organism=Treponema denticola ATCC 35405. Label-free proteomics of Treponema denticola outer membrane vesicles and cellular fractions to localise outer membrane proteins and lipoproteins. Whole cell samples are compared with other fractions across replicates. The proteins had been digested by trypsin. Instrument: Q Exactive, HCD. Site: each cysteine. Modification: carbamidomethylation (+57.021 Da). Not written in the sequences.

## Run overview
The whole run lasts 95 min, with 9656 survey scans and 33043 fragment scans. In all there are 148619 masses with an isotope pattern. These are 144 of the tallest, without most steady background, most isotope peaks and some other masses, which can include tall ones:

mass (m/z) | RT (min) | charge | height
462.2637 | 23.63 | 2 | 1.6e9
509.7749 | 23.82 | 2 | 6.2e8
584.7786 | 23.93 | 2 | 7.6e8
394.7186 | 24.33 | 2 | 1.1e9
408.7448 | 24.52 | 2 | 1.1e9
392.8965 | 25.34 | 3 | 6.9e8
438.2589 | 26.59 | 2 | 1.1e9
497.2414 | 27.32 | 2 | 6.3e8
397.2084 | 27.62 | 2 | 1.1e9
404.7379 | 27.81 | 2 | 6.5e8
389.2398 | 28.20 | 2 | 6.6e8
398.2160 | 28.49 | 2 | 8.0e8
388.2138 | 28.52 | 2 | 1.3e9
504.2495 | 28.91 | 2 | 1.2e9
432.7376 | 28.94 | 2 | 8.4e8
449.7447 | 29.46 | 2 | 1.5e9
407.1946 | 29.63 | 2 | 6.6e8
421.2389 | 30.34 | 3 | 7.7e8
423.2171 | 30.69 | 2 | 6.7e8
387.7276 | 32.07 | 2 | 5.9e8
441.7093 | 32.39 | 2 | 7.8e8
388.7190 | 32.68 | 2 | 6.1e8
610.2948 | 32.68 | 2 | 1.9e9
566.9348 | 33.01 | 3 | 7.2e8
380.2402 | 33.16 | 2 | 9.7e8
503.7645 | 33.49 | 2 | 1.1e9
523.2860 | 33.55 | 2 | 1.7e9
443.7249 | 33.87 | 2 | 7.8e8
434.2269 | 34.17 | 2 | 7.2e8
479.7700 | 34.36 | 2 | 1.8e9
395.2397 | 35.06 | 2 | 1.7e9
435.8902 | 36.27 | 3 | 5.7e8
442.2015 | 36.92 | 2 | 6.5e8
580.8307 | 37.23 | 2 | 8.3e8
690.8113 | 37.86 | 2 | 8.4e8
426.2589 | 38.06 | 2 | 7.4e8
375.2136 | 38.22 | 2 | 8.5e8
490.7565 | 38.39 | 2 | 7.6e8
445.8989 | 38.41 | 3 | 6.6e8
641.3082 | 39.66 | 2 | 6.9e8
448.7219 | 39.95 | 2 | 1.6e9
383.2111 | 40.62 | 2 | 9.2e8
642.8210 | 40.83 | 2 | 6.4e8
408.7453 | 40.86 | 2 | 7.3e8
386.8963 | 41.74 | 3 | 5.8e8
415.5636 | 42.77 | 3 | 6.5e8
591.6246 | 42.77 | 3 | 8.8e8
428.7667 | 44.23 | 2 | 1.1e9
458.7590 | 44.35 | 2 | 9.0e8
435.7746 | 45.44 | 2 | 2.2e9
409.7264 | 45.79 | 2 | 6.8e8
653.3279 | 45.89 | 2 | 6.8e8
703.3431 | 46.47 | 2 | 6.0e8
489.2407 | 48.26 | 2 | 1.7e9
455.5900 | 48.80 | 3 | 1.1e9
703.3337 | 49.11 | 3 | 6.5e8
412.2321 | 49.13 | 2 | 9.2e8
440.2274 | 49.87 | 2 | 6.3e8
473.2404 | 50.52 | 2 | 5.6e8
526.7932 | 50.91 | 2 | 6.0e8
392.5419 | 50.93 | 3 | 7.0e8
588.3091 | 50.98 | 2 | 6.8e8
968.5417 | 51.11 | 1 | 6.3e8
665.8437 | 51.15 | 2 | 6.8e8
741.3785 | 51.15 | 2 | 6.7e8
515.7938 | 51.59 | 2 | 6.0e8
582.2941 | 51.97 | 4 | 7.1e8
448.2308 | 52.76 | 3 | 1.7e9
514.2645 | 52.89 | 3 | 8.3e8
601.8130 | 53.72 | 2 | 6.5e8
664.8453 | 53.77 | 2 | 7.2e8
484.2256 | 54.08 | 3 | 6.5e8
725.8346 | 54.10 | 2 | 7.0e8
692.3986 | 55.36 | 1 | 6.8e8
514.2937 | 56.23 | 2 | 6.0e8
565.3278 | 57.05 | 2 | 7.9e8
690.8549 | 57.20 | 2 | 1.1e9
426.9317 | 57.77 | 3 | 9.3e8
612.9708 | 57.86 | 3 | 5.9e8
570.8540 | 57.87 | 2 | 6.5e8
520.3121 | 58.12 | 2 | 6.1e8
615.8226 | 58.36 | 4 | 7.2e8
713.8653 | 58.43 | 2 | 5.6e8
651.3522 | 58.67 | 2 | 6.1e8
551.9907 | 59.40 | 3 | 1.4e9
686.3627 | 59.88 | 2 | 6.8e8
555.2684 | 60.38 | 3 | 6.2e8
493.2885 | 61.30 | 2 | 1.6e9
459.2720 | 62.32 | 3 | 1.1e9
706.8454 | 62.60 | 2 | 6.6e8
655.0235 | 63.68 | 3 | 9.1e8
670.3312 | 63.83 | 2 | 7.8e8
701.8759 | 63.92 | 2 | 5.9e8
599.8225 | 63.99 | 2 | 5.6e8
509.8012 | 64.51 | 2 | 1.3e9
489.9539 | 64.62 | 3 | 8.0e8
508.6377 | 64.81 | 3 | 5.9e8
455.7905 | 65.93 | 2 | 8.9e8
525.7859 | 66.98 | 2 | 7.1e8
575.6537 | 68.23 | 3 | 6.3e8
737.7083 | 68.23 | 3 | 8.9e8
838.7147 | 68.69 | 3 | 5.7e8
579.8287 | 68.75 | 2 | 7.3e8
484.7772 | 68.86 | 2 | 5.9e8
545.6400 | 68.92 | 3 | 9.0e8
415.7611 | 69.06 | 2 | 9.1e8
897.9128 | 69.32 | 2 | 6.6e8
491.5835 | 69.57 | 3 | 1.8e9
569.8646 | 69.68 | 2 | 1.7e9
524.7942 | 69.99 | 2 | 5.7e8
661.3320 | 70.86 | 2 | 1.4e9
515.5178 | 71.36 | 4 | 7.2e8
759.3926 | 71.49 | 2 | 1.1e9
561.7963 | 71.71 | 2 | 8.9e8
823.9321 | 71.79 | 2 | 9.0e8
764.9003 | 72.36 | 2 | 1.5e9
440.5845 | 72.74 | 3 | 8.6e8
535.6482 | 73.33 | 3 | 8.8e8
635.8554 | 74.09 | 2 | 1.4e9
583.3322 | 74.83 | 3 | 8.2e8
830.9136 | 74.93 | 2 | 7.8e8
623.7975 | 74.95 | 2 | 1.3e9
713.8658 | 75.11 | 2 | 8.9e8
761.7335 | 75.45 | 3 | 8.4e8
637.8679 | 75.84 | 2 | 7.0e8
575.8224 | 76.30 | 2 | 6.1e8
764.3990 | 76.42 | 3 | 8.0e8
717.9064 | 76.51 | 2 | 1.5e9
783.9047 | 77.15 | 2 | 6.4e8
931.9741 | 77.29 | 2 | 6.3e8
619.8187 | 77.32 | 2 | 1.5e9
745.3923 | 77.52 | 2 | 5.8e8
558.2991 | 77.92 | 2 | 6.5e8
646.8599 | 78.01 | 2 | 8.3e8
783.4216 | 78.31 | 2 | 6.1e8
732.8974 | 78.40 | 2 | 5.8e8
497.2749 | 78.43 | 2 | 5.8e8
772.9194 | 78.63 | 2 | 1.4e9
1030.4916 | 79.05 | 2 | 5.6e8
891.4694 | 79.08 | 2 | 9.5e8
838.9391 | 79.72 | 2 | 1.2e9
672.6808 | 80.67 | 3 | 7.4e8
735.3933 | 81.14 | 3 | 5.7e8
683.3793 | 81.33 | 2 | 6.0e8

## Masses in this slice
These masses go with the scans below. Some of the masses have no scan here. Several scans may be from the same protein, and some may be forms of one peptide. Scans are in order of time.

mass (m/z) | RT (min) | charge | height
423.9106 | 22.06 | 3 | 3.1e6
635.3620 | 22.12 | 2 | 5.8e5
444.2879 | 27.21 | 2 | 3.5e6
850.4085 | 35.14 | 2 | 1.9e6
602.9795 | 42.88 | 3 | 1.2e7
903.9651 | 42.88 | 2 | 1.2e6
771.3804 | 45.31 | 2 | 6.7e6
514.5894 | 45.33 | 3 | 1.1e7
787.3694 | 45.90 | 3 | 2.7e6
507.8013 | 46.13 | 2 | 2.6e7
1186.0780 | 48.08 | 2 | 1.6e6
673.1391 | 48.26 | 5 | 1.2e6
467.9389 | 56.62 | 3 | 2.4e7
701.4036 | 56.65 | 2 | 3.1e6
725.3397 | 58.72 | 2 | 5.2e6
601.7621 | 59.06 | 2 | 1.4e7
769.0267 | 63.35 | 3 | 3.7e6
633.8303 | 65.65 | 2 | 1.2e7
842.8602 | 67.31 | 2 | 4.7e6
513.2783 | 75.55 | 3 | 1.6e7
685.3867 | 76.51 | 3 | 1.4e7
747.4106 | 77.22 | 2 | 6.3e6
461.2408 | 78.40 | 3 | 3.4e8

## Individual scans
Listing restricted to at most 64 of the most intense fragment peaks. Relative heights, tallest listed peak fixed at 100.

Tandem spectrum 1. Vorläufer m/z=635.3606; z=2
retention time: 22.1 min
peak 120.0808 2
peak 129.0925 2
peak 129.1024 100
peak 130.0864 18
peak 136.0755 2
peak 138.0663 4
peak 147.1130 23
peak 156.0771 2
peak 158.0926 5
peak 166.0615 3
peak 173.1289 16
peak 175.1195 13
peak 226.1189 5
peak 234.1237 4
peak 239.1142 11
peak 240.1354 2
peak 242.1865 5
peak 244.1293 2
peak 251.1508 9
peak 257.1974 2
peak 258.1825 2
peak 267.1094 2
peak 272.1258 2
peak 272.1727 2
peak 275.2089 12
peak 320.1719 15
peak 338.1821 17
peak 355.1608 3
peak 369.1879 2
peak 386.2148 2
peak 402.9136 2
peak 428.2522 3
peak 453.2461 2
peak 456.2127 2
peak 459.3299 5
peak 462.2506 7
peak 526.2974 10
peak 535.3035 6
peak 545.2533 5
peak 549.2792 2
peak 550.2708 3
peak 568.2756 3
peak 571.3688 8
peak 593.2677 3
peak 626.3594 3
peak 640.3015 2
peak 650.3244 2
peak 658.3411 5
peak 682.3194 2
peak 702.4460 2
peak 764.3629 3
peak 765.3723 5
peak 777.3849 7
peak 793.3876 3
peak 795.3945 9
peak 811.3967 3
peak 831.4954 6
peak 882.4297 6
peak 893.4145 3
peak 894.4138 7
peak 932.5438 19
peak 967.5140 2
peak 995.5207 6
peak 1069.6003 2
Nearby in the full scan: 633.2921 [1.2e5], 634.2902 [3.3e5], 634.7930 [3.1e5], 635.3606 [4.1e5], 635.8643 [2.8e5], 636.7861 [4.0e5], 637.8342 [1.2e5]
Fragment assignments: 147.11 (y1) | 275.21 (y2) | 459.33 (y4) | 702.45 (y6) | 831.50 (y7) | 932.54 (y8) | 1069.60 (y9) | 535.30 (y9^2) | 338.18 (b3) | 568.28 (b5) | 811.40 (b7) | 882.43 (b8) | 995.52 (b9) | 129.10 (y1-H2O) | 130.09 (y1-NH3) | 257.20 (y2-H2O) | 258.18 (y2-NH3) | 526.30 (y9-H2O^2) | 320.17 (b3-H2O) | 550.27 (b5-H2O) | 793.39 (b7-H2O) | 173.13 (a2) | 626.36 (prec-H2O^2) | 239.11 (int(HT)) | 242.19 (int(LK)) | 244.13 (int(KD)) | 251.15 (int(LH)) | 428.25 (int(KDAL))
Candidate: SLHTEKDALKK
Confidence: high
Protein: Cell division protein ZapB (TDE_2153, Q73KR4)

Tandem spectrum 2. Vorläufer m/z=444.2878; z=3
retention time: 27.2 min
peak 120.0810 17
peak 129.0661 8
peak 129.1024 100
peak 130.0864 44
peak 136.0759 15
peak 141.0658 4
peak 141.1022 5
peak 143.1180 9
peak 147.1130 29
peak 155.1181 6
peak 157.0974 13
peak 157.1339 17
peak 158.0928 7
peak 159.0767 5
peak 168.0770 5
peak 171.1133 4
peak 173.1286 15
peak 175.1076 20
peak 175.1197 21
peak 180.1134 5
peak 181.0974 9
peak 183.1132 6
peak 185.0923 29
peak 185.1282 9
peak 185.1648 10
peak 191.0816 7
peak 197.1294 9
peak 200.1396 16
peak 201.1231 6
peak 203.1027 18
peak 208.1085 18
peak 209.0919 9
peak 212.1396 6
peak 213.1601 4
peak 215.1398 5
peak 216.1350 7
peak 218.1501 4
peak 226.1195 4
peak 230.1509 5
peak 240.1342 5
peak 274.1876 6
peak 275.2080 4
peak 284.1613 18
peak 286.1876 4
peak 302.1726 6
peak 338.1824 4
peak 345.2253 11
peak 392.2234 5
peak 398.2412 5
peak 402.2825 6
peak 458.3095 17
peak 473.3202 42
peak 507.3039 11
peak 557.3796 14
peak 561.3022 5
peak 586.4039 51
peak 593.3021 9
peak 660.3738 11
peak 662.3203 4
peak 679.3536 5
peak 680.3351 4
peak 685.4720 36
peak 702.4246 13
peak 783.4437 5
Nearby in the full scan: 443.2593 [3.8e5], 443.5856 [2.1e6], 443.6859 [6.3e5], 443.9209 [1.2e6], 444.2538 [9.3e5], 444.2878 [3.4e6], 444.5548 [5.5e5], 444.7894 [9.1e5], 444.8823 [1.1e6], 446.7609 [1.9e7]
Fragment assignments: none made
Candidate: not identified

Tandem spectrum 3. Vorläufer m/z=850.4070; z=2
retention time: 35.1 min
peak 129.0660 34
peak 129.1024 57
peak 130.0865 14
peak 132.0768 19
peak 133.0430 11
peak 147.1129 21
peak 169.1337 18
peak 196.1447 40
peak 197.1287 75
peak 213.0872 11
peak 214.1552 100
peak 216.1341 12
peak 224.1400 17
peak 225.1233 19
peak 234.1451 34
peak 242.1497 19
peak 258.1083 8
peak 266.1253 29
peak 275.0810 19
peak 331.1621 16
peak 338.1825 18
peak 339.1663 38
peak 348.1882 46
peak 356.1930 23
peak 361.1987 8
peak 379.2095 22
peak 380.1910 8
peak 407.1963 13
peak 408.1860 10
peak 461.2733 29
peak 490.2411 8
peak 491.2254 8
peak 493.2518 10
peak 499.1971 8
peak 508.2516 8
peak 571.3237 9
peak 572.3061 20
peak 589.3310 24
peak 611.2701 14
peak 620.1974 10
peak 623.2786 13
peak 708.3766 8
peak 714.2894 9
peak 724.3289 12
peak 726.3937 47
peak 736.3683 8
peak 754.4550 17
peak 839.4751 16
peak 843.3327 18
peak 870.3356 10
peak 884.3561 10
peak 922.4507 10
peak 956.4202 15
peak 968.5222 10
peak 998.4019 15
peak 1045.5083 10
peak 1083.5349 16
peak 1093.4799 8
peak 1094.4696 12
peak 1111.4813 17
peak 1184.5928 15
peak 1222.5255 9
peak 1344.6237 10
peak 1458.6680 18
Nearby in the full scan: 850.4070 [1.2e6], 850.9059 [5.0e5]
Fragment assignments: 147.11 (y1) | 234.15 (y2) | 348.19 (y3) | 461.27 (y4) | 589.33 (y5) | 726.39 (y6) | 839.48 (y7) | 968.52 (y8) | 1083.53 (y9) | 1184.59 (y10) | 1344.62 (y11) | 1458.67 (y12) | 242.15 (b2) | 356.19 (b3) | 1111.48 (b9) | 129.10 (y1-H2O) | 130.09 (y1-NH3) | 216.13 (y2-H2O) | 331.16 (y3-NH3) | 571.32 (y5-H2O) | 572.31 (y5-NH3) | 708.38 (y6-H2O) | 224.14 (b2-H2O) | 225.12 (b2-NH3) | 338.18 (b3-H2O) | 339.17 (b3-NH3) | 499.20 (b4-NH3) | 714.29 (b6-H2O) | 843.33 (b7-H2O) | 956.42 (b8-H2O) | 1093.48 (b9-H2O) | 1222.53 (b10-NH3) | 611.27 (b10-H2O^2) | 214.16 (a2) | 266.13 (int(HQ)) | 275.08 (int(NC)) | 379.21 (int(IHQ)) | 380.19 (int(EIH)) | 493.25 (int(HQIN)) | 508.25 (int(EIHQ)) | 133.04 (immonium C(cam))
Candidate: QINCTDEIHQINSK
Confidence: high
Protein: Uracil-DNA glycosylase-like domain-containing protein (TDE_1957, Q73LA8)

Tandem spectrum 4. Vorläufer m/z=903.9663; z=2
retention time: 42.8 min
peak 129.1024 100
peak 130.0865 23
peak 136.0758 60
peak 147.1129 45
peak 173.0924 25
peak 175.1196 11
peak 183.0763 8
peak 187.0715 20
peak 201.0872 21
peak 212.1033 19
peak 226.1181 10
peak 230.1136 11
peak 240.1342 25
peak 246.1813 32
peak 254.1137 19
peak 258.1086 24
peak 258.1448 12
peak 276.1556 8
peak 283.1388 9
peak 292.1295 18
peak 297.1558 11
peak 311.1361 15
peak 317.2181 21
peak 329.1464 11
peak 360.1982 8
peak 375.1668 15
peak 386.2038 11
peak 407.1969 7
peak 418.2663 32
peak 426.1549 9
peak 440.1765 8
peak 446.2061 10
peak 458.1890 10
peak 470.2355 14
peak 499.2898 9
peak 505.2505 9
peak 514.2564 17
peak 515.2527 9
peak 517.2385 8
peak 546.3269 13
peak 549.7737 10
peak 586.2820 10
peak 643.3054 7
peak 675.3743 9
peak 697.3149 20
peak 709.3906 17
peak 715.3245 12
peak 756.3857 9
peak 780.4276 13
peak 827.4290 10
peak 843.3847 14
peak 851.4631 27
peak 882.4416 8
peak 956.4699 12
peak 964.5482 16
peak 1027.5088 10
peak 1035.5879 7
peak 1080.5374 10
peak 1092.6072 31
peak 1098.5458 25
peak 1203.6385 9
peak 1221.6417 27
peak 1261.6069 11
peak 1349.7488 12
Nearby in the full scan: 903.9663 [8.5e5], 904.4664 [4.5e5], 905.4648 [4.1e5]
Fragment assignments: 147.11 (y1) | 246.18 (y2) | 317.22 (y3) | 418.27 (y4) | 546.33 (y5) | 709.39 (y6) | 780.43 (y7) | 851.46 (y8) | 964.55 (y9) | 1035.59 (y10) | 1092.61 (y11) | 1221.64 (y12) | 1349.75 (y13) | 675.37 (y13^2) | 201.09 (b2) | 329.15 (b4) | 458.19 (b5) | 586.28 (b6) | 715.32 (b7) | 843.38 (b9) | 956.47 (b10) | 1027.51 (b11) | 514.26 (b11^2) | 1098.55 (b12) | 549.77 (b12^2) | 1261.61 (b13) | 129.10 (y1-H2O) | 130.09 (y1-NH3) | 1203.64 (y12-H2O) | 183.08 (b2-H2O) | 254.11 (b3-H2O) | 311.14 (b4-H2O) | 440.18 (b5-H2O) | 697.31 (b7-H2O) | 505.25 (b11-H2O^2) | 1080.54 (b12-H2O) | 173.09 (a2) | 187.07 (int(GE)) | 212.10 (int(QT-H2O)) | 230.11 (int(QT)) | 240.13 (int(EK-H2O)) | 258.11 (int(AGE)) | 258.14 (int(EK)) | 292.13 (int(YQ)) | 386.20 (int(AGEK)) | 136.08 (immonium Y)
Candidate: EAAGEKEGAIAAYQTAVK
Confidence: high
Protein: TPR domain protein (TDE_1286, Q73N69)

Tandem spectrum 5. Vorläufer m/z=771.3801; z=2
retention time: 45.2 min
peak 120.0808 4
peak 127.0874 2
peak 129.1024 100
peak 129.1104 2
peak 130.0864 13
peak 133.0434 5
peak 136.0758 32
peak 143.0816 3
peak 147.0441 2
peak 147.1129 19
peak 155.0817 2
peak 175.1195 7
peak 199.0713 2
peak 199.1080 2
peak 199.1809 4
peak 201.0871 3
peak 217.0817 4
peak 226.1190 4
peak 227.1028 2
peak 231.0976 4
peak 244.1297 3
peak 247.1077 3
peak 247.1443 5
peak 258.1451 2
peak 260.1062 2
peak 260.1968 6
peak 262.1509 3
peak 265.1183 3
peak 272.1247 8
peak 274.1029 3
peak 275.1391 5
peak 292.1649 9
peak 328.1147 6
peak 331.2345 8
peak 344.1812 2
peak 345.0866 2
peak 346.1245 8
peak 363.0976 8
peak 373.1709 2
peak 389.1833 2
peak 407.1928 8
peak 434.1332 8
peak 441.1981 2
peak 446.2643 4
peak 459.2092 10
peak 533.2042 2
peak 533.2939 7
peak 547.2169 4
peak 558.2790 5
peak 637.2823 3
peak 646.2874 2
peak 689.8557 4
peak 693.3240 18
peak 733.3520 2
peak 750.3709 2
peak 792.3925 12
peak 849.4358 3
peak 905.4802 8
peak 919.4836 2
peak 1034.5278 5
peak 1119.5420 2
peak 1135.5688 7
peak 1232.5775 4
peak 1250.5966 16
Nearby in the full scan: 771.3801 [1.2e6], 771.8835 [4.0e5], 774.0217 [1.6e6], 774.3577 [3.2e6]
Fragment assignments: 147.11 (y1) | 260.20 (y2) | 331.23 (y3) | 446.26 (y4) | 533.29 (y5) | 693.32 (y6) | 792.39 (y7) | 905.48 (y8) | 1034.53 (y9) | 1135.57 (y10) | 1250.60 (y11) | 689.86 (y12^2) | 292.16 (b2) | 407.19 (b3) | 637.28 (b5) | 750.37 (b6) | 849.44 (b7) | 129.10 (y1-H2O) | 130.09 (y1-NH3) | 1232.58 (y11-H2O) | 275.14 (b2-NH3) | 389.18 (b3-H2O) | 199.07 (int(DT-H2O)) | 217.08 (int(DT)) | 231.10 (int(TE)) | 244.13 (int(KD)) | 260.11 (int(VC)) | 274.10 (int(SDA)) | 328.11 (int(DTE-H2O)) | 344.18 (int(TEL)) | 345.09 (int(CSD-H2O)) | 346.12 (int(DTE)) | 363.10 (int(CSD)) | 434.13 (int(CSDA)) | 459.21 (int(DTEL)) | 133.04 (immonium C(cam)) | 136.08 (immonium Y)
Candidate: YKDTELVCSDALK
Confidence: high
Protein: TPR domain protein (TDE_1286, Q73N69)

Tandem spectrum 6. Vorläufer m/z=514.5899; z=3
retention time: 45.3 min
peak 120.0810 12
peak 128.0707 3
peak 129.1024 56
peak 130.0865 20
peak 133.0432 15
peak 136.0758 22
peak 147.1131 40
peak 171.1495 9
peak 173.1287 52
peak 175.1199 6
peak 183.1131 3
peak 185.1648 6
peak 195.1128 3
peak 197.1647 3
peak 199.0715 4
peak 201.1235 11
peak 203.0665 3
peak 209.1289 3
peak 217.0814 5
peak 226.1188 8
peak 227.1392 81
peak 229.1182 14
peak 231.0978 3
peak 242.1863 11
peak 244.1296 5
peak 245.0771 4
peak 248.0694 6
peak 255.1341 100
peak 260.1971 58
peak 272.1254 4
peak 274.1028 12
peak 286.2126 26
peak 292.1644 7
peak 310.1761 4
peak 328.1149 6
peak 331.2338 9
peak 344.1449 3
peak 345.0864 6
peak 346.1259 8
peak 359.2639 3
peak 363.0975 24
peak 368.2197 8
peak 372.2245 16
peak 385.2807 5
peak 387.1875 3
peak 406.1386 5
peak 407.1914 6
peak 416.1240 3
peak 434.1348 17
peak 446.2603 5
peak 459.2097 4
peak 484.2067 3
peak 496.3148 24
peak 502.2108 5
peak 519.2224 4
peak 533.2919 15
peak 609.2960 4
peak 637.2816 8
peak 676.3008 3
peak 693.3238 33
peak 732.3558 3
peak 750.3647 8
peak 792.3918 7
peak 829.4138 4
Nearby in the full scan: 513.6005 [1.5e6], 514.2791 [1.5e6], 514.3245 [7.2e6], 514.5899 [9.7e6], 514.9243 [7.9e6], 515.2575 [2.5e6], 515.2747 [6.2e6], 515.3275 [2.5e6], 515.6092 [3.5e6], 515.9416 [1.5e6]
Same neutral mass as scan 5, at another charge and at about the same time. Shared peaks include scan 5's b6, y1, y2, y3, y4, y5, y6 and y7.
Fragment assignments: 147.11 (y1) | 260.20 (y2) | 331.23 (y3) | 446.26 (y4) | 533.29 (y5) | 693.32 (y6) | 792.39 (y7) | 292.16 (b2) | 407.19 (b3) | 637.28 (b5) | 750.36 (b6) | 129.10 (y1-H2O) | 130.09 (y1-NH3) | 242.19 (y2-H2O) | 676.30 (y6-NH3) | 732.36 (b6-H2O) | 274.10 (int(SDA)) | 328.11 (int(DTE-H2O)) | 345.09 (int(CSD-H2O)) | 346.13 (int(DTE)) | 363.10 (int(CSD)) | 387.19 (int(SDAL)) | 434.13 (int(CSDA)) | 459.21 (int(DTEL)) | 133.04 (immonium C(cam)) | 136.08 (immonium Y)
Candidate: YKDTELVCSDALK
Confidence: high
Protein: TPR domain protein (TDE_1286, Q73N69)

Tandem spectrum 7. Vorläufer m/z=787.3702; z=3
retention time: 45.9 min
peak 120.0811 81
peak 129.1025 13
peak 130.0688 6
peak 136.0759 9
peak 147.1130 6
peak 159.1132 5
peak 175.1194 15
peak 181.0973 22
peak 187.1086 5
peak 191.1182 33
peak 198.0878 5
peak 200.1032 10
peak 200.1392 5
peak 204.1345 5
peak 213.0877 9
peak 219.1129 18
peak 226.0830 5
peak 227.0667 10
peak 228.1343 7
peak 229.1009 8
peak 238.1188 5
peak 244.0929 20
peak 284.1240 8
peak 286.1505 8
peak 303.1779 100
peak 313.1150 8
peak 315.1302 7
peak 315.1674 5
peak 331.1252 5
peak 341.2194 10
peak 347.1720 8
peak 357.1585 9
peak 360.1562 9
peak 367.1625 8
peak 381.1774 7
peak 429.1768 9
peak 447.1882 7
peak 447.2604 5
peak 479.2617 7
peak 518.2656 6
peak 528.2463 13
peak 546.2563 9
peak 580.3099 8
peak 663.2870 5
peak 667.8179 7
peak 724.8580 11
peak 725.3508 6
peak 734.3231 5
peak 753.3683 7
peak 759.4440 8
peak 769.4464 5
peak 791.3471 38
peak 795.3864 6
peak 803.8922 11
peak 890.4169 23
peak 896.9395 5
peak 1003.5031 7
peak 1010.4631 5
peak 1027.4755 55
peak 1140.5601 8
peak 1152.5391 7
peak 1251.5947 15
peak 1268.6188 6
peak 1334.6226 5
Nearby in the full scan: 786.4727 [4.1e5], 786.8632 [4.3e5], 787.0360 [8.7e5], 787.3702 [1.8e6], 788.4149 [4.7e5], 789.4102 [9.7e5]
Fragment assignments: none made
Candidate: no reliable match

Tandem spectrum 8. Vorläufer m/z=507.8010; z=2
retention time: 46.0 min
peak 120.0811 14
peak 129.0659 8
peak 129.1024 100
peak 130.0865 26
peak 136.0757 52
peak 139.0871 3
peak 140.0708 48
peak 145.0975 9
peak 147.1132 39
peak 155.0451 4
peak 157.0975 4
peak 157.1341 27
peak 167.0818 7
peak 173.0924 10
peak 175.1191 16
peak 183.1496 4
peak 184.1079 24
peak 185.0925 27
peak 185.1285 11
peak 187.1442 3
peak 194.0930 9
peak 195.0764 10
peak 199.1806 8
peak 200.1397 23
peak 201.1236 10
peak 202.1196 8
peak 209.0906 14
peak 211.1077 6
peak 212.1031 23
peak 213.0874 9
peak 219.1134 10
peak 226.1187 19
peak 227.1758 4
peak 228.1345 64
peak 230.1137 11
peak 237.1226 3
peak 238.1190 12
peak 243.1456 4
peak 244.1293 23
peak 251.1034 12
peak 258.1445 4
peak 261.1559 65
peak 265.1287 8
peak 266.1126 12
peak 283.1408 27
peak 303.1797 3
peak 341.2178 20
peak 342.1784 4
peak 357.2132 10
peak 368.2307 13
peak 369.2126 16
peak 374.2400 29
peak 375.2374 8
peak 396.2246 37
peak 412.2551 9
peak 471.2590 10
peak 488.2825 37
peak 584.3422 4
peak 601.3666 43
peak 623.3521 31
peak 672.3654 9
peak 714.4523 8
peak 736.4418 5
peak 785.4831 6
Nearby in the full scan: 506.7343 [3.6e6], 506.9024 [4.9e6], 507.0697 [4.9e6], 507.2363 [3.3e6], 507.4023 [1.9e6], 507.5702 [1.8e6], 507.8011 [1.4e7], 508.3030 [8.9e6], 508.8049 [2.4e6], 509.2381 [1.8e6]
Fragment assignments: 147.11 (y1) | 261.16 (y2) | 374.24 (y3) | 488.28 (y4) | 601.37 (y5) | 714.45 (y6) | 785.48 (y7) | 230.11 (b2) | 129.10 (y1-H2O) | 130.09 (y1-NH3) | 243.15 (y2-H2O) | 244.13 (y2-NH3) | 357.21 (y3-NH3) | 471.26 (y4-NH3) | 584.34 (y5-NH3) | 212.10 (b2-H2O) | 213.09 (b2-NH3) | 283.14 (b3-H2O) | 396.22 (b4-H2O) | 623.35 (b6-H2O) | 736.44 (b7-H2O) | 202.12 (a2) | 341.22 (int(IIN)) | 342.18 (int(NLN)) | 412.26 (int(AIIN))
Candidate: QTAIINLNK
Confidence: high
Protein: Uracil-DNA glycosylase-like domain-containing protein (TDE_1957, Q73LA8)

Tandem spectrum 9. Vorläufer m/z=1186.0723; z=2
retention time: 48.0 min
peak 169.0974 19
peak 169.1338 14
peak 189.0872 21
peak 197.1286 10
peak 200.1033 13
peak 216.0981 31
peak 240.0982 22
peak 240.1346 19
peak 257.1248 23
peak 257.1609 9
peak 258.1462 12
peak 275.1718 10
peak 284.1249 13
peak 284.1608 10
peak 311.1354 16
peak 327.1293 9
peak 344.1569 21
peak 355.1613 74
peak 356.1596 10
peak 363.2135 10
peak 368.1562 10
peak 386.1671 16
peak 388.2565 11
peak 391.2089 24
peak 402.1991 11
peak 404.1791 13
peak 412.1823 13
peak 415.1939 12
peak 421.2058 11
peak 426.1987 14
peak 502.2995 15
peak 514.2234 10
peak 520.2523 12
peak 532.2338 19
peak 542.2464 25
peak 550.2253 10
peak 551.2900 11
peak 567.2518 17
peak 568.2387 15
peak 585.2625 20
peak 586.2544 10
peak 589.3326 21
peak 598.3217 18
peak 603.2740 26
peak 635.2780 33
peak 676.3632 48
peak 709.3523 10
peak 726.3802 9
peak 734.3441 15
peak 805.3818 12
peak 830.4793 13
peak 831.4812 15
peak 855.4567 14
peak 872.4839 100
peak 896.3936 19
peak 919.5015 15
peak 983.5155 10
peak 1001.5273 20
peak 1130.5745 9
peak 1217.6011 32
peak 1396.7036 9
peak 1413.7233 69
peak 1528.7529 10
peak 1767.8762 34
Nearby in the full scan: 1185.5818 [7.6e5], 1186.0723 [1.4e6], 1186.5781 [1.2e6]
Fragment assignments: 275.17 (y2) | 388.26 (y3) | 502.30 (y4) | 589.33 (y5) | 676.36 (y6) | 872.48 (y8) | 1001.53 (y9) | 1130.57 (y10) | 1217.60 (y11) | 1413.72 (y13) | 1528.75 (y14) | 1767.88 (y17) | 189.09 (b2) | 404.18 (b4) | 532.23 (b5) | 603.27 (b6) | 257.16 (y2-H2O) | 258.15 (y2-NH3) | 855.46 (y8-NH3) | 983.52 (y9-H2O) | 1396.70 (y13-NH3) | 386.17 (b4-H2O) | 514.22 (b5-H2O) | 585.26 (b6-H2O) | 169.10 (int(AP)) | 169.13 (int(PV-CO)) | 197.13 (int(PV)) | 200.10 (int(QA)) | 216.10 (int(SQ)) | 240.13 (int(APA)) | 257.12 (int(QQ)) | 284.12 (int(ADP)) | 284.16 (int(PVS)) | 344.16 (int(SQQ)) | 355.16 (int(PAAD)) | 402.20 (int(SSNL)) | 415.19 (int(SQQA)) | 542.25 (int(PVSEE)) | 598.32 (int(PVSSNL))
Candidate: TSSQQAPAADPVSEEPVSSNLQK picked at isotope +1
Confidence: high
Protein: Cell division protein ZapB (TDE_2153, Q73KR4)

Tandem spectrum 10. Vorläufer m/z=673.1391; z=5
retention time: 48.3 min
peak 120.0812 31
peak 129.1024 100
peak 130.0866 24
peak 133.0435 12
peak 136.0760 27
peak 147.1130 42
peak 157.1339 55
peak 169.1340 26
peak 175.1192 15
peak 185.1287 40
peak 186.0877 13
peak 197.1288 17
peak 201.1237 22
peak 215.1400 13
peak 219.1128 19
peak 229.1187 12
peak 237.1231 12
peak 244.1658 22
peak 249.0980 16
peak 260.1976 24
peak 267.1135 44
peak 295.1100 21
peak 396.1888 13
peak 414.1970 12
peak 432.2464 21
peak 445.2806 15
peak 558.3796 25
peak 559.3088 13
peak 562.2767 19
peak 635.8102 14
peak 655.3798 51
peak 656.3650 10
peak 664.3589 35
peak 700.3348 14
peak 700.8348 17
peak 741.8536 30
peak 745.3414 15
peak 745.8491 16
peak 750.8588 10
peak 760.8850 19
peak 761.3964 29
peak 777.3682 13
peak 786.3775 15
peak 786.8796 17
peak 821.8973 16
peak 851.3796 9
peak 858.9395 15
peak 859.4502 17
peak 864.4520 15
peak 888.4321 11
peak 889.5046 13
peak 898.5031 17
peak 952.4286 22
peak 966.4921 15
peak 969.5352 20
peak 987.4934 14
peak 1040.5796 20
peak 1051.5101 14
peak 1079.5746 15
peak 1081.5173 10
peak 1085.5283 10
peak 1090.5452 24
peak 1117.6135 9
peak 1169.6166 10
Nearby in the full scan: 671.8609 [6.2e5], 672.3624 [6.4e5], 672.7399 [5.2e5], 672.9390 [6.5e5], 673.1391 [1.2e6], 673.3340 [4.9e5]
Fragment assignments: 147.11 (y1) | 432.25 (y4) | 864.45 (y8) | 1090.55 (y10) | 760.89 (y15^2) | 858.94 (y17^2) | 562.28 (b10^2) | 635.81 (b11^2) | 700.33 (b12^2) | 750.86 (b13^2) | 786.38 (b14^2) | 821.90 (b15^2) | 129.10 (y1-H2O) | 130.09 (y1-NH3) | 741.85 (b13-H2O^2) | 777.37 (b14-H2O^2) | 120.08 (immonium F) | 700.83 (b12^2 13C) | 786.88 (b14^2 13C)
Candidate: KHETRPSASEFETAAPVSAGSKPEPFSTPSTK picked at isotope +3
Confidence: fairly high
Protein: Cell division protein ZapB (TDE_2153, Q73KR4)

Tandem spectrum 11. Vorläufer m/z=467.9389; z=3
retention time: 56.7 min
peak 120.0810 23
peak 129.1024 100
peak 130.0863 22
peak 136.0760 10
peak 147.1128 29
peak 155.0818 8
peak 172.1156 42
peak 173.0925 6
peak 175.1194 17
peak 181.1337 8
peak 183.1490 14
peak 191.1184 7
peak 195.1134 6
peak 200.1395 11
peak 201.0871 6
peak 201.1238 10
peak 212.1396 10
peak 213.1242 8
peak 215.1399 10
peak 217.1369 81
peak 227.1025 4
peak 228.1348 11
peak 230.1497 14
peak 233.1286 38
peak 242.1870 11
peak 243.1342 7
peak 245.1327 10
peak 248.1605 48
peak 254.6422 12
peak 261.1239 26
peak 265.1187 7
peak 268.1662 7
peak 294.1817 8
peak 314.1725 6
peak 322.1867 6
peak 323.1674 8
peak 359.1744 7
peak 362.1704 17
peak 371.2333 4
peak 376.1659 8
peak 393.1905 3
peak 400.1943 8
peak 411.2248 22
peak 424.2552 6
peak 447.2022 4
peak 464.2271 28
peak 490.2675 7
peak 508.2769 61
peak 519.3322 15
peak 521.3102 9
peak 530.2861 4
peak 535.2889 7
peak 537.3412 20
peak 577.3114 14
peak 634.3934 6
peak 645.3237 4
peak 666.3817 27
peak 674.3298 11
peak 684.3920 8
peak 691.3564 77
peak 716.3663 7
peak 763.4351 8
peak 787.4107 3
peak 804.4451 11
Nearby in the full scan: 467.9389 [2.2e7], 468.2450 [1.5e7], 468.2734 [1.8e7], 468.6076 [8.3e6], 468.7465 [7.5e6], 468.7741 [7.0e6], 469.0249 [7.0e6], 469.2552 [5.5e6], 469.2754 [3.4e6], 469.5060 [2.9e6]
Fragment assignments: 147.11 (y1) | 248.16 (y2) | 411.22 (y3) | 508.28 (y4) | 254.64 (y4^2) | 201.09 (b2) | 314.17 (b3) | 684.39 (b6) | 129.10 (y1-H2O) | 130.09 (y1-NH3) | 230.15 (y2-H2O) | 490.27 (y4-H2O) | 424.26 (b4-H2O) | 213.12 (b4-NH3^2) | 537.34 (b5-H2O) | 666.38 (b6-H2O) | 763.44 (b7-H2O) | 173.09 (a2) | 362.17 (int(PYT)) | 136.08 (immonium Y)
Candidate: EAIKIEPIPYTK
Confidence: high
Protein: Uracil-DNA glycosylase-like domain-containing protein (TDE_1957, Q73LA8)

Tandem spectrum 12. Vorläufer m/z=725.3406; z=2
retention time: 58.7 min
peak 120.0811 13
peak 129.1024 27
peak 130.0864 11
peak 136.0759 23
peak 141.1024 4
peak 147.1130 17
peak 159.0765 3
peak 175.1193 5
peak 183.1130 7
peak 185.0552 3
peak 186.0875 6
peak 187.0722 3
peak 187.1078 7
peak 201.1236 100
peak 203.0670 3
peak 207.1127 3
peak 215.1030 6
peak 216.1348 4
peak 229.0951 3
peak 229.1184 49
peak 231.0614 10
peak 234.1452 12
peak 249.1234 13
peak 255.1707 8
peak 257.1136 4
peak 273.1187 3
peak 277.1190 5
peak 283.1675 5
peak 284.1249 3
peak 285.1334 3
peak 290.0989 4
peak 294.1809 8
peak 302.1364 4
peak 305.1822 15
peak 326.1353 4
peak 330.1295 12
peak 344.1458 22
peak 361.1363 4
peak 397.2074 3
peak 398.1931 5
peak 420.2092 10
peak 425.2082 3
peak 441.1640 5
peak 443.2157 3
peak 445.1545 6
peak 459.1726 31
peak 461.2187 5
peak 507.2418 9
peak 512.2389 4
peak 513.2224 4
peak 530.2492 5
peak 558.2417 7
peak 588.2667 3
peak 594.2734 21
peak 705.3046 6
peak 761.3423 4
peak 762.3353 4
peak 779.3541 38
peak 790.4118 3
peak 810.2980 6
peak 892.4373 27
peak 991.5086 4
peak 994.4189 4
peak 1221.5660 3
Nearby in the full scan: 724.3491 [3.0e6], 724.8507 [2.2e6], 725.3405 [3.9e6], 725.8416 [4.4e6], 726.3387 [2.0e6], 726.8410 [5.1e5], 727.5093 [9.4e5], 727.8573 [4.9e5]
Fragment assignments: 147.11 (y1) | 234.15 (y2) | 305.18 (y3) | 420.21 (y4) | 507.24 (y5) | 594.27 (y6) | 779.35 (y8) | 892.44 (y9) | 991.51 (y10) | 1221.57 (y12) | 229.12 (b2) | 344.15 (b3) | 459.17 (b4) | 558.24 (b5) | 129.10 (y1-H2O) | 130.09 (y1-NH3) | 216.13 (y2-H2O) | 705.30 (y7-NH3) | 761.34 (y8-H2O) | 326.14 (b3-H2O) | 441.16 (b4-H2O) | 201.12 (a2) | 530.25 (a5) | 159.08 (int(AS)) | 185.06 (int(SD-H2O)) | 186.09 (int(GQ)) | 187.07 (int(DA)) | 187.11 (int(DV-CO)) | 203.07 (int(SD)) | 215.10 (int(DV)) | 231.06 (int(DD)) | 273.12 (int(GQS)) | 290.10 (int(SSD)) | 330.13 (int(DDV)) | 361.14 (int(SSDA)) | 443.22 (int(LDDV))
Candidate: DLDDVLGQSSDASK
Confidence: high
Protein: Cell division protein ZapB (TDE_2153, Q73KR4)

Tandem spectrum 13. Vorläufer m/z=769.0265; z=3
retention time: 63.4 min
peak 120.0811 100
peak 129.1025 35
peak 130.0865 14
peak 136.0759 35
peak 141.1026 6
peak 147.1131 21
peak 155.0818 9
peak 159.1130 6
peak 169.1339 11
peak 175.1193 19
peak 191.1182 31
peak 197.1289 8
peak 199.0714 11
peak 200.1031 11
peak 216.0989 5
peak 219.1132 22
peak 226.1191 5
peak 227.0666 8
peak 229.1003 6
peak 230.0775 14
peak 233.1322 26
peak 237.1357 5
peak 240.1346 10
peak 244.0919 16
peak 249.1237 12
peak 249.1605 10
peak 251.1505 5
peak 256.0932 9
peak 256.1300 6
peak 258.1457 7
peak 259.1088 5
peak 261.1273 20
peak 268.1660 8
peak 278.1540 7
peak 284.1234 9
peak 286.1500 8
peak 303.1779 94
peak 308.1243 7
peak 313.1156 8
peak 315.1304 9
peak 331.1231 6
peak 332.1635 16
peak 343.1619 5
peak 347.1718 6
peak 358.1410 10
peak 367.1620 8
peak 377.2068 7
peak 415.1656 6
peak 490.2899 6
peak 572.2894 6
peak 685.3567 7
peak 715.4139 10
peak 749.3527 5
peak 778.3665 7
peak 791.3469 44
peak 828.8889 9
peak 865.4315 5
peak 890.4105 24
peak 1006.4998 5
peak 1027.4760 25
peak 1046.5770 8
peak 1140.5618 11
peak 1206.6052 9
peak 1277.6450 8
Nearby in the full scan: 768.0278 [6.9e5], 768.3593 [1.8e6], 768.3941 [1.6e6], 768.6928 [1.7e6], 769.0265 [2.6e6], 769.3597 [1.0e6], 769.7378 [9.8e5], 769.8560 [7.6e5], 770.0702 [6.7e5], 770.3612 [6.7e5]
Fragment assignments: none made
Candidate: unknown
A peptide near this m/z would explain some peaks: M[Oxidation]LACGVSEALLTEK/2 at m/z 769.38, with 147.11 (y1) | 261.13 (b2) | 332.16 (b3) | 490.29 (y4) | 1046.58 (y10) | 1206.61 (y11) | 1277.65 (y12)

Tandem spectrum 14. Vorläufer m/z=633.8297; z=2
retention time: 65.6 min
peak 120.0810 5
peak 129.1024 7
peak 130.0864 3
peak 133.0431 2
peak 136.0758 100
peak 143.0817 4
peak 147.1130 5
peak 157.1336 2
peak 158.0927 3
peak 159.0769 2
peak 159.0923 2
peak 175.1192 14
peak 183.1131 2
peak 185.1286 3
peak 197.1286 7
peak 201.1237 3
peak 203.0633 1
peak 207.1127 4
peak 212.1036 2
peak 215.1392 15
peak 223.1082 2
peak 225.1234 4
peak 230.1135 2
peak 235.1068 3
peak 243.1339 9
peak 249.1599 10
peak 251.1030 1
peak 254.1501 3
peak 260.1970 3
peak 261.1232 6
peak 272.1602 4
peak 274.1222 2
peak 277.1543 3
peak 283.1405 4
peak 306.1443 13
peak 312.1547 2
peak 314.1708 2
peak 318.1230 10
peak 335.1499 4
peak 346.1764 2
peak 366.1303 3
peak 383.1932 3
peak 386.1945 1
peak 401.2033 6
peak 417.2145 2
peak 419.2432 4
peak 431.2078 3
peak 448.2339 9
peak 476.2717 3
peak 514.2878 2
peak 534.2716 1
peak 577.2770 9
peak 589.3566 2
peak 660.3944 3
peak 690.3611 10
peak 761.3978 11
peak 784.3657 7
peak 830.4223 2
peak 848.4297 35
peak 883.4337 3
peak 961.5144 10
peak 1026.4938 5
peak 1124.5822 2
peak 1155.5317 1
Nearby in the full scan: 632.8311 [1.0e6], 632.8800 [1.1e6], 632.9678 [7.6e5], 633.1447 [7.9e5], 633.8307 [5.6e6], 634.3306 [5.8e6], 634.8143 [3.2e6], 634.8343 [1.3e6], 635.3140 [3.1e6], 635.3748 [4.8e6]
Fragment assignments: 175.12 (y1) | 335.15 (y2) | 448.23 (y3) | 577.28 (y4) | 690.36 (y5) | 761.40 (y6) | 848.43 (y7) | 961.51 (y8) | 1124.58 (y9) | 143.08 (b2) | 306.14 (b3) | 158.09 (y1-NH3) | 318.12 (y2-NH3) | 431.21 (y3-NH3) | 830.42 (y7-H2O) | 157.13 (int(AI-CO)) | 159.08 (int(SA)) | 183.11 (int(LS-H2O)) | 185.13 (int(AI)) | 201.12 (int(LS)) | 207.11 (int(AY-CO)) | 215.14 (int(IE-CO)) | 225.12 (int(IE-H2O)) | 235.11 (int(AY)) | 243.13 (int(IE)) | 249.16 (int(YL-CO)) | 254.15 (int(LSA-H2O)) | 272.16 (int(LSA)) | 274.12 (int(IC)) | 277.15 (int(YL)) | 314.17 (int(AIE)) | 401.20 (int(SAIE)) | 133.04 (immonium C(cam)) | 136.08 (immonium Y)
Candidate: AAYLSAIEICR
Confidence: high
Protein: TPR domain protein (TDE_1286, Q73N69)

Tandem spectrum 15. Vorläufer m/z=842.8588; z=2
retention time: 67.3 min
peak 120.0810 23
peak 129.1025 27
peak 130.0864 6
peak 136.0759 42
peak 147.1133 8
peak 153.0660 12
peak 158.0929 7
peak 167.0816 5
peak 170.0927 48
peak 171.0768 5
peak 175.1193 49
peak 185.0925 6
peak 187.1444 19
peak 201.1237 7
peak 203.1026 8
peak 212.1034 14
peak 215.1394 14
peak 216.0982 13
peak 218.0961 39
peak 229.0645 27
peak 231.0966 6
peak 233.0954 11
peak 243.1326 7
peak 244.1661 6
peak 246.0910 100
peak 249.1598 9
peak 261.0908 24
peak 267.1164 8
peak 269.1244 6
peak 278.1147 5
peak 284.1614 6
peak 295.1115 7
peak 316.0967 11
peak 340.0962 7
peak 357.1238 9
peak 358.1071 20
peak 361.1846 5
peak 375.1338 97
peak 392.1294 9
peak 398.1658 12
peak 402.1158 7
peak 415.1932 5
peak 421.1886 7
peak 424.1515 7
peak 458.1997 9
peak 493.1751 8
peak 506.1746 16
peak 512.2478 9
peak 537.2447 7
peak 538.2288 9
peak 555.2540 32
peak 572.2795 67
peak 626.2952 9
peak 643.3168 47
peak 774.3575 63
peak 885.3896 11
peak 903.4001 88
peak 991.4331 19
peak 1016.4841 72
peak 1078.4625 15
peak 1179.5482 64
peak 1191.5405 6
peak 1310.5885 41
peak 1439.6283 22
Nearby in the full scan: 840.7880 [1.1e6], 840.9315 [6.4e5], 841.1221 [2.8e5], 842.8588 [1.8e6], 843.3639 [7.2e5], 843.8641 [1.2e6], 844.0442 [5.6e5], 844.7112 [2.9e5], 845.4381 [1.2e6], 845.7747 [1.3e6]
Fragment assignments: 175.12 (y1) | 361.18 (y3) | 572.28 (y5) | 643.32 (y6) | 774.36 (y7) | 903.40 (y8) | 1016.48 (y9) | 1179.55 (y10) | 1310.59 (y11) | 1439.63 (y12) | 246.09 (b2) | 375.13 (b3) | 506.17 (b4) | 158.09 (y1-NH3) | 458.20 (y4-NH3) | 555.25 (y5-NH3) | 626.30 (y6-NH3) | 885.39 (y8-H2O) | 229.06 (b2-NH3) | 357.12 (b3-H2O) | 358.11 (b3-NH3) | 218.10 (a2) | 212.10 (int(PN)) | 215.14 (int(IE-CO)) | 233.10 (int(ME-CO)) | 243.13 (int(IE)) | 261.09 (int(ME)) | 267.12 (int(MY-CO)) | 269.12 (int(PNG)) | 295.11 (int(MY)) | 392.13 (int(MEM)) | 398.17 (int(PNGE)) | 424.15 (int(EMY)) | 136.08 (immonium Y)
Candidate: NMEMYIEMAPNGER
Confidence: high
Protein: TPR domain protein (TDE_1286, Q73N69)

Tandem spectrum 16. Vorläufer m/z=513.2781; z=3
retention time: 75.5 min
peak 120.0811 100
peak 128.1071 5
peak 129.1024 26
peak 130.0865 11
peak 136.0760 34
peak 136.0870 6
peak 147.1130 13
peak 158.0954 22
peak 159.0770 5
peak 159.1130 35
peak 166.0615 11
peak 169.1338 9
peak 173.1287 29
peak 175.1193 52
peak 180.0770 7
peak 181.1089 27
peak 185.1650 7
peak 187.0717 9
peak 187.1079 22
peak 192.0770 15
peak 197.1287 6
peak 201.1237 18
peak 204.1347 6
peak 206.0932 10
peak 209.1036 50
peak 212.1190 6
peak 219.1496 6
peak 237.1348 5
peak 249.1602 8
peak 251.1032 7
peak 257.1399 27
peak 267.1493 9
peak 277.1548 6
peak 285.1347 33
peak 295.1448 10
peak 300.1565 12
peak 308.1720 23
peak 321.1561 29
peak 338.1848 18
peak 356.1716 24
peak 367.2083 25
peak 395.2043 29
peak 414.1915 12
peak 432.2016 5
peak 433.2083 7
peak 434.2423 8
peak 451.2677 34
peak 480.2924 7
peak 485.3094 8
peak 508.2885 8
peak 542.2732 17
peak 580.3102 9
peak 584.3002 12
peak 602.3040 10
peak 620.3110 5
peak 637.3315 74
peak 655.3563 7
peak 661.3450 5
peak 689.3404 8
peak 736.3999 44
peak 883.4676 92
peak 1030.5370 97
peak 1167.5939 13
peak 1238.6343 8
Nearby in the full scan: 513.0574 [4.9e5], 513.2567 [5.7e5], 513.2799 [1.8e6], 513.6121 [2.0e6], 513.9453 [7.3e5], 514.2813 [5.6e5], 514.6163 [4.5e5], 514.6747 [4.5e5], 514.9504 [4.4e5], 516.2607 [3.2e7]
Fragment assignments: 175.12 (y1) | 338.18 (y2) | 451.27 (y3) | 580.31 (y4) | 637.33 (y5) | 736.40 (y6) | 883.47 (y7) | 1030.54 (y8) | 1167.59 (y9) | 584.30 (y9^2) | 1238.63 (y10) | 201.12 (b2) | 508.29 (b5) | 655.36 (b6) | 158.10 (y1-NH3) | 321.16 (y2-NH3) | 434.24 (y3-NH3) | 620.31 (y5-NH3) | 173.13 (a2) | 480.29 (a5) | 159.08 (int(GE-CO)) | 159.11 (int(SV-CO)) | 181.11 (int(AH-CO)) | 187.07 (int(GE)) | 187.11 (int(SV)) | 209.10 (int(AH)) | 249.16 (int(IY-CO)) | 257.14 (int(HF-CO)) | 267.15 (int(FF-CO)) | 277.15 (int(IY)) | 285.13 (int(HF)) | 295.14 (int(FF)) | 300.16 (int(GEI)) | 308.17 (int(VAH)) | 356.17 (int(AHF)) | 395.20 (int(SVAH)) | 432.20 (int(HFF)) | 433.21 (int(FVGE)) | 120.08 (immonium F) | 136.08 (immonium Y)
Candidate: ISVAHFFVGEIYR
Confidence: high
Protein: TPR domain protein (TDE_1286, Q73N69)

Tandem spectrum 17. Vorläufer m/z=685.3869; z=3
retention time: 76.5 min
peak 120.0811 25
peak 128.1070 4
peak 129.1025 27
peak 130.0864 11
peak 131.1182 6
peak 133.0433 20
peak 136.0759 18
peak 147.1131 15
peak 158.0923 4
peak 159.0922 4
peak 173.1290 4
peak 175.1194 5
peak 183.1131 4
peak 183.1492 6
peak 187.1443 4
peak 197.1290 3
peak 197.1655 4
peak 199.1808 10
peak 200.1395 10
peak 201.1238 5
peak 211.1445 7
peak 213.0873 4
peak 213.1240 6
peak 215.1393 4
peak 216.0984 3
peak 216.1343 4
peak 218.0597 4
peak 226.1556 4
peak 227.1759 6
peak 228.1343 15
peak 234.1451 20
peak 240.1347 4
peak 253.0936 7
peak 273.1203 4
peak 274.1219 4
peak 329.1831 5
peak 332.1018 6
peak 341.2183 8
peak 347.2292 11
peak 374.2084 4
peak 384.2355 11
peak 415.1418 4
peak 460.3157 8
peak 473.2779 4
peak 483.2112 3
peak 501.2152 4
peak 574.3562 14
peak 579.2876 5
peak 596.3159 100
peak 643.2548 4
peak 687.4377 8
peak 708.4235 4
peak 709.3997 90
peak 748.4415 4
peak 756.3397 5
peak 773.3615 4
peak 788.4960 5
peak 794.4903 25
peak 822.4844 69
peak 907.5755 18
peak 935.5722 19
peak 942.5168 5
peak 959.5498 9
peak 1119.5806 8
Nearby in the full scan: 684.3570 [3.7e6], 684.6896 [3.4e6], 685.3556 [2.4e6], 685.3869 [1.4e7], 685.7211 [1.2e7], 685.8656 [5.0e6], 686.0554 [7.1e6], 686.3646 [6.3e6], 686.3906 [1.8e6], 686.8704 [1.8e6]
Fragment assignments: 147.11 (y1) | 234.15 (y2) | 347.23 (y3) | 460.32 (y4) | 574.36 (y5) | 687.44 (y6) | 788.50 (y7) | 959.55 (y9) | 1119.58 (y10) | 228.13 (b2) | 384.24 (b3) | 596.32 (b5) | 709.40 (b6) | 822.48 (b7) | 935.57 (b8) | 129.10 (y1-H2O) | 130.09 (y1-NH3) | 216.13 (y2-H2O) | 579.29 (b5-NH3) | 200.14 (a2) | 794.49 (a7) | 907.58 (a8) | 173.13 (int(LS-CO)) | 183.11 (int(LS-H2O)) | 187.14 (int(TL-CO)) | 197.13 (int(TL-H2O)) | 199.18 (int(II-CO)) | 201.12 (int(LS)) | 213.09 (int(PD)) | 215.14 (int(TL)) | 216.10 (int(NT)) | 218.06 (int(CG)) | 227.18 (int(II)) | 273.12 (int(GNT)) | 274.12 (int(IC)) | 329.18 (int(NTL)) | 332.10 (int(CGN)) | 341.22 (int(LNL)) | 133.04 (immonium C(cam))
Candidate: NIRPDIIICGNTLNLLSK
Confidence: high
Protein: Uracil-DNA glycosylase-like domain-containing protein (TDE_1957, Q73LA8)

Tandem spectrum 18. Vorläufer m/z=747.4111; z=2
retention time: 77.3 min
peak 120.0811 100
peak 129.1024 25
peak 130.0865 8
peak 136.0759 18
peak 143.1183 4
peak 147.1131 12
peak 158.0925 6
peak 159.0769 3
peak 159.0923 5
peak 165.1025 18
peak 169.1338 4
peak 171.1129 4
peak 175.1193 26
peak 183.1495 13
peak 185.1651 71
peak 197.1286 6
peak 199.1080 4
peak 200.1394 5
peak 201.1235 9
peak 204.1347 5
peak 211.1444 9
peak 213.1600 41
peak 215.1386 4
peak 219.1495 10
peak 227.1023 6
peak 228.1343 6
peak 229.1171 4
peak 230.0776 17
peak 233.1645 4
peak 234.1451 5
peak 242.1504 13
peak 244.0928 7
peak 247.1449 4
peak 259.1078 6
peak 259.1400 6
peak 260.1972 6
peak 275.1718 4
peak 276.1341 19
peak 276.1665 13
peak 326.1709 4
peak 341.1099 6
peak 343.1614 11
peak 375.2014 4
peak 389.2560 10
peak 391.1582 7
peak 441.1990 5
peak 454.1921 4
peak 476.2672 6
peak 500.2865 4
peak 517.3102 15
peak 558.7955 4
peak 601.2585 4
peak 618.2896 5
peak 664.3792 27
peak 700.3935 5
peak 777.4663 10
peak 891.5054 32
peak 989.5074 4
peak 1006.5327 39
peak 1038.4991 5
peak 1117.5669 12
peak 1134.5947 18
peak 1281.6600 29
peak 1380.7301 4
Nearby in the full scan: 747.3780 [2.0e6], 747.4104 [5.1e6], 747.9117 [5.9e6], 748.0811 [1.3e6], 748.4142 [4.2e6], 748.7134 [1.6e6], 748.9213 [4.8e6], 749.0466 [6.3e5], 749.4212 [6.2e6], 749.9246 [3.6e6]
Fragment assignments: 175.12 (y1) | 276.17 (y2) | 517.31 (y4) | 664.38 (y5) | 777.47 (y6) | 891.51 (y7) | 1006.53 (y8) | 1134.59 (y9) | 1281.66 (y10) | 1380.73 (y11) | 213.16 (b2) | 158.09 (y1-NH3) | 259.14 (y2-NH3) | 500.29 (y4-NH3) | 989.51 (y8-NH3) | 1117.57 (y9-NH3) | 558.80 (y9-H2O^2) | 185.17 (a2) | 197.13 (int(IT-H2O)) | 200.14 (int(NL-CO)) | 215.14 (int(IT)) | 219.15 (int(VF-CO)) | 228.13 (int(NL)) | 230.08 (int(DN)) | 242.15 (int(QI)) | 244.09 (int(QD)) | 247.14 (int(VF)) | 276.13 (int(FQ)) | 343.16 (int(DNL)) | 375.20 (int(VFQ)) | 120.08 (immonium F)
Candidate: IVFQDNLFQITR
Confidence: high
Protein: Uncharacterized protein (TDE_1880, Q73LI3)

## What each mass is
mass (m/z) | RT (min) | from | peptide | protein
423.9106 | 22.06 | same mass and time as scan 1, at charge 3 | SLHTEKDALKK | Cell division protein ZapB (Q73KR4)
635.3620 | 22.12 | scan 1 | SLHTEKDALKK | Cell division protein ZapB (Q73KR4)
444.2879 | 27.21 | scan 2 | unknown | -
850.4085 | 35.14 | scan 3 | QINCTDEIHQINSK | Uracil-DNA glycosylase-like domain-containing protein (Q73LA8)
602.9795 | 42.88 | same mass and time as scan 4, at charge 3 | EAAGEKEGAIAAYQTAVK | TPR domain protein (Q73N69)
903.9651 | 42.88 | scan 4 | EAAGEKEGAIAAYQTAVK | TPR domain protein (Q73N69)
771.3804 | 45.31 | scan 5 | YKDTELVCSDALK | TPR domain protein (Q73N69)
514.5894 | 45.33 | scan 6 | YKDTELVCSDALK | TPR domain protein (Q73N69)
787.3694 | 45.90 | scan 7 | unknown | -
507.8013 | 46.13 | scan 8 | QTAIINLNK | Uracil-DNA glycosylase-like domain-containing protein (Q73LA8)
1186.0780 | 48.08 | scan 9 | TSSQQAPAADPVSEEPVSSNLQK picked at isotope +1 | Cell division protein ZapB (Q73KR4)
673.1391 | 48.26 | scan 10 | KHETRPSASEFETAAPVSAGSKPEPFSTPSTK picked at isotope +3 | Cell division protein ZapB (Q73KR4)
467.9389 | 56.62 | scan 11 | EAIKIEPIPYTK | Uracil-DNA glycosylase-like domain-containing protein (Q73LA8)
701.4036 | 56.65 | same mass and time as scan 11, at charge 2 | EAIKIEPIPYTK | Uracil-DNA glycosylase-like domain-containing protein (Q73LA8)
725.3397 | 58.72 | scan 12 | DLDDVLGQSSDASK | Cell division protein ZapB (Q73KR4)
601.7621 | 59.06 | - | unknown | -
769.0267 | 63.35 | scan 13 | unknown | -
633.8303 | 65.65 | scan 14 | AAYLSAIEICR | TPR domain protein (Q73N69)
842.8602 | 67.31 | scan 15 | NMEMYIEMAPNGER | TPR domain protein (Q73N69)
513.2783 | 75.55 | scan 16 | ISVAHFFVGEIYR | TPR domain protein (Q73N69)
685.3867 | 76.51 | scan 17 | NIRPDIIICGNTLNLLSK | Uracil-DNA glycosylase-like domain-containing protein (Q73LA8)
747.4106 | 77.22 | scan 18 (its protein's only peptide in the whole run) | IVFQDNLFQITR | Uncharacterized protein (Q73LI3) (rests on one peptide)
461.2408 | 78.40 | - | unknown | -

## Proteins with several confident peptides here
- Scans 1, 9, 10 and 12: 4 peptides of Cell division protein ZapB (TDE_2153, Q73KR4). These scans cover residues 23-33 and 81-149 of its 154 residues.
- Scans 3, 8, 11 and 17: 4 peptides of Uracil-DNA glycosylase-like domain-containing protein (TDE_1957, Q73LA8). These scans cover residues 9-22, 97-105, 139-156 and 162-173 of its 234 residues.
- Scans 4, 5, 6, 14, 15 and 16: 5 peptides of TPR domain protein (TDE_1286, Q73N69). These scans cover residues 57-67, 93-105, 132-158 and 192-209 of its 226 residues.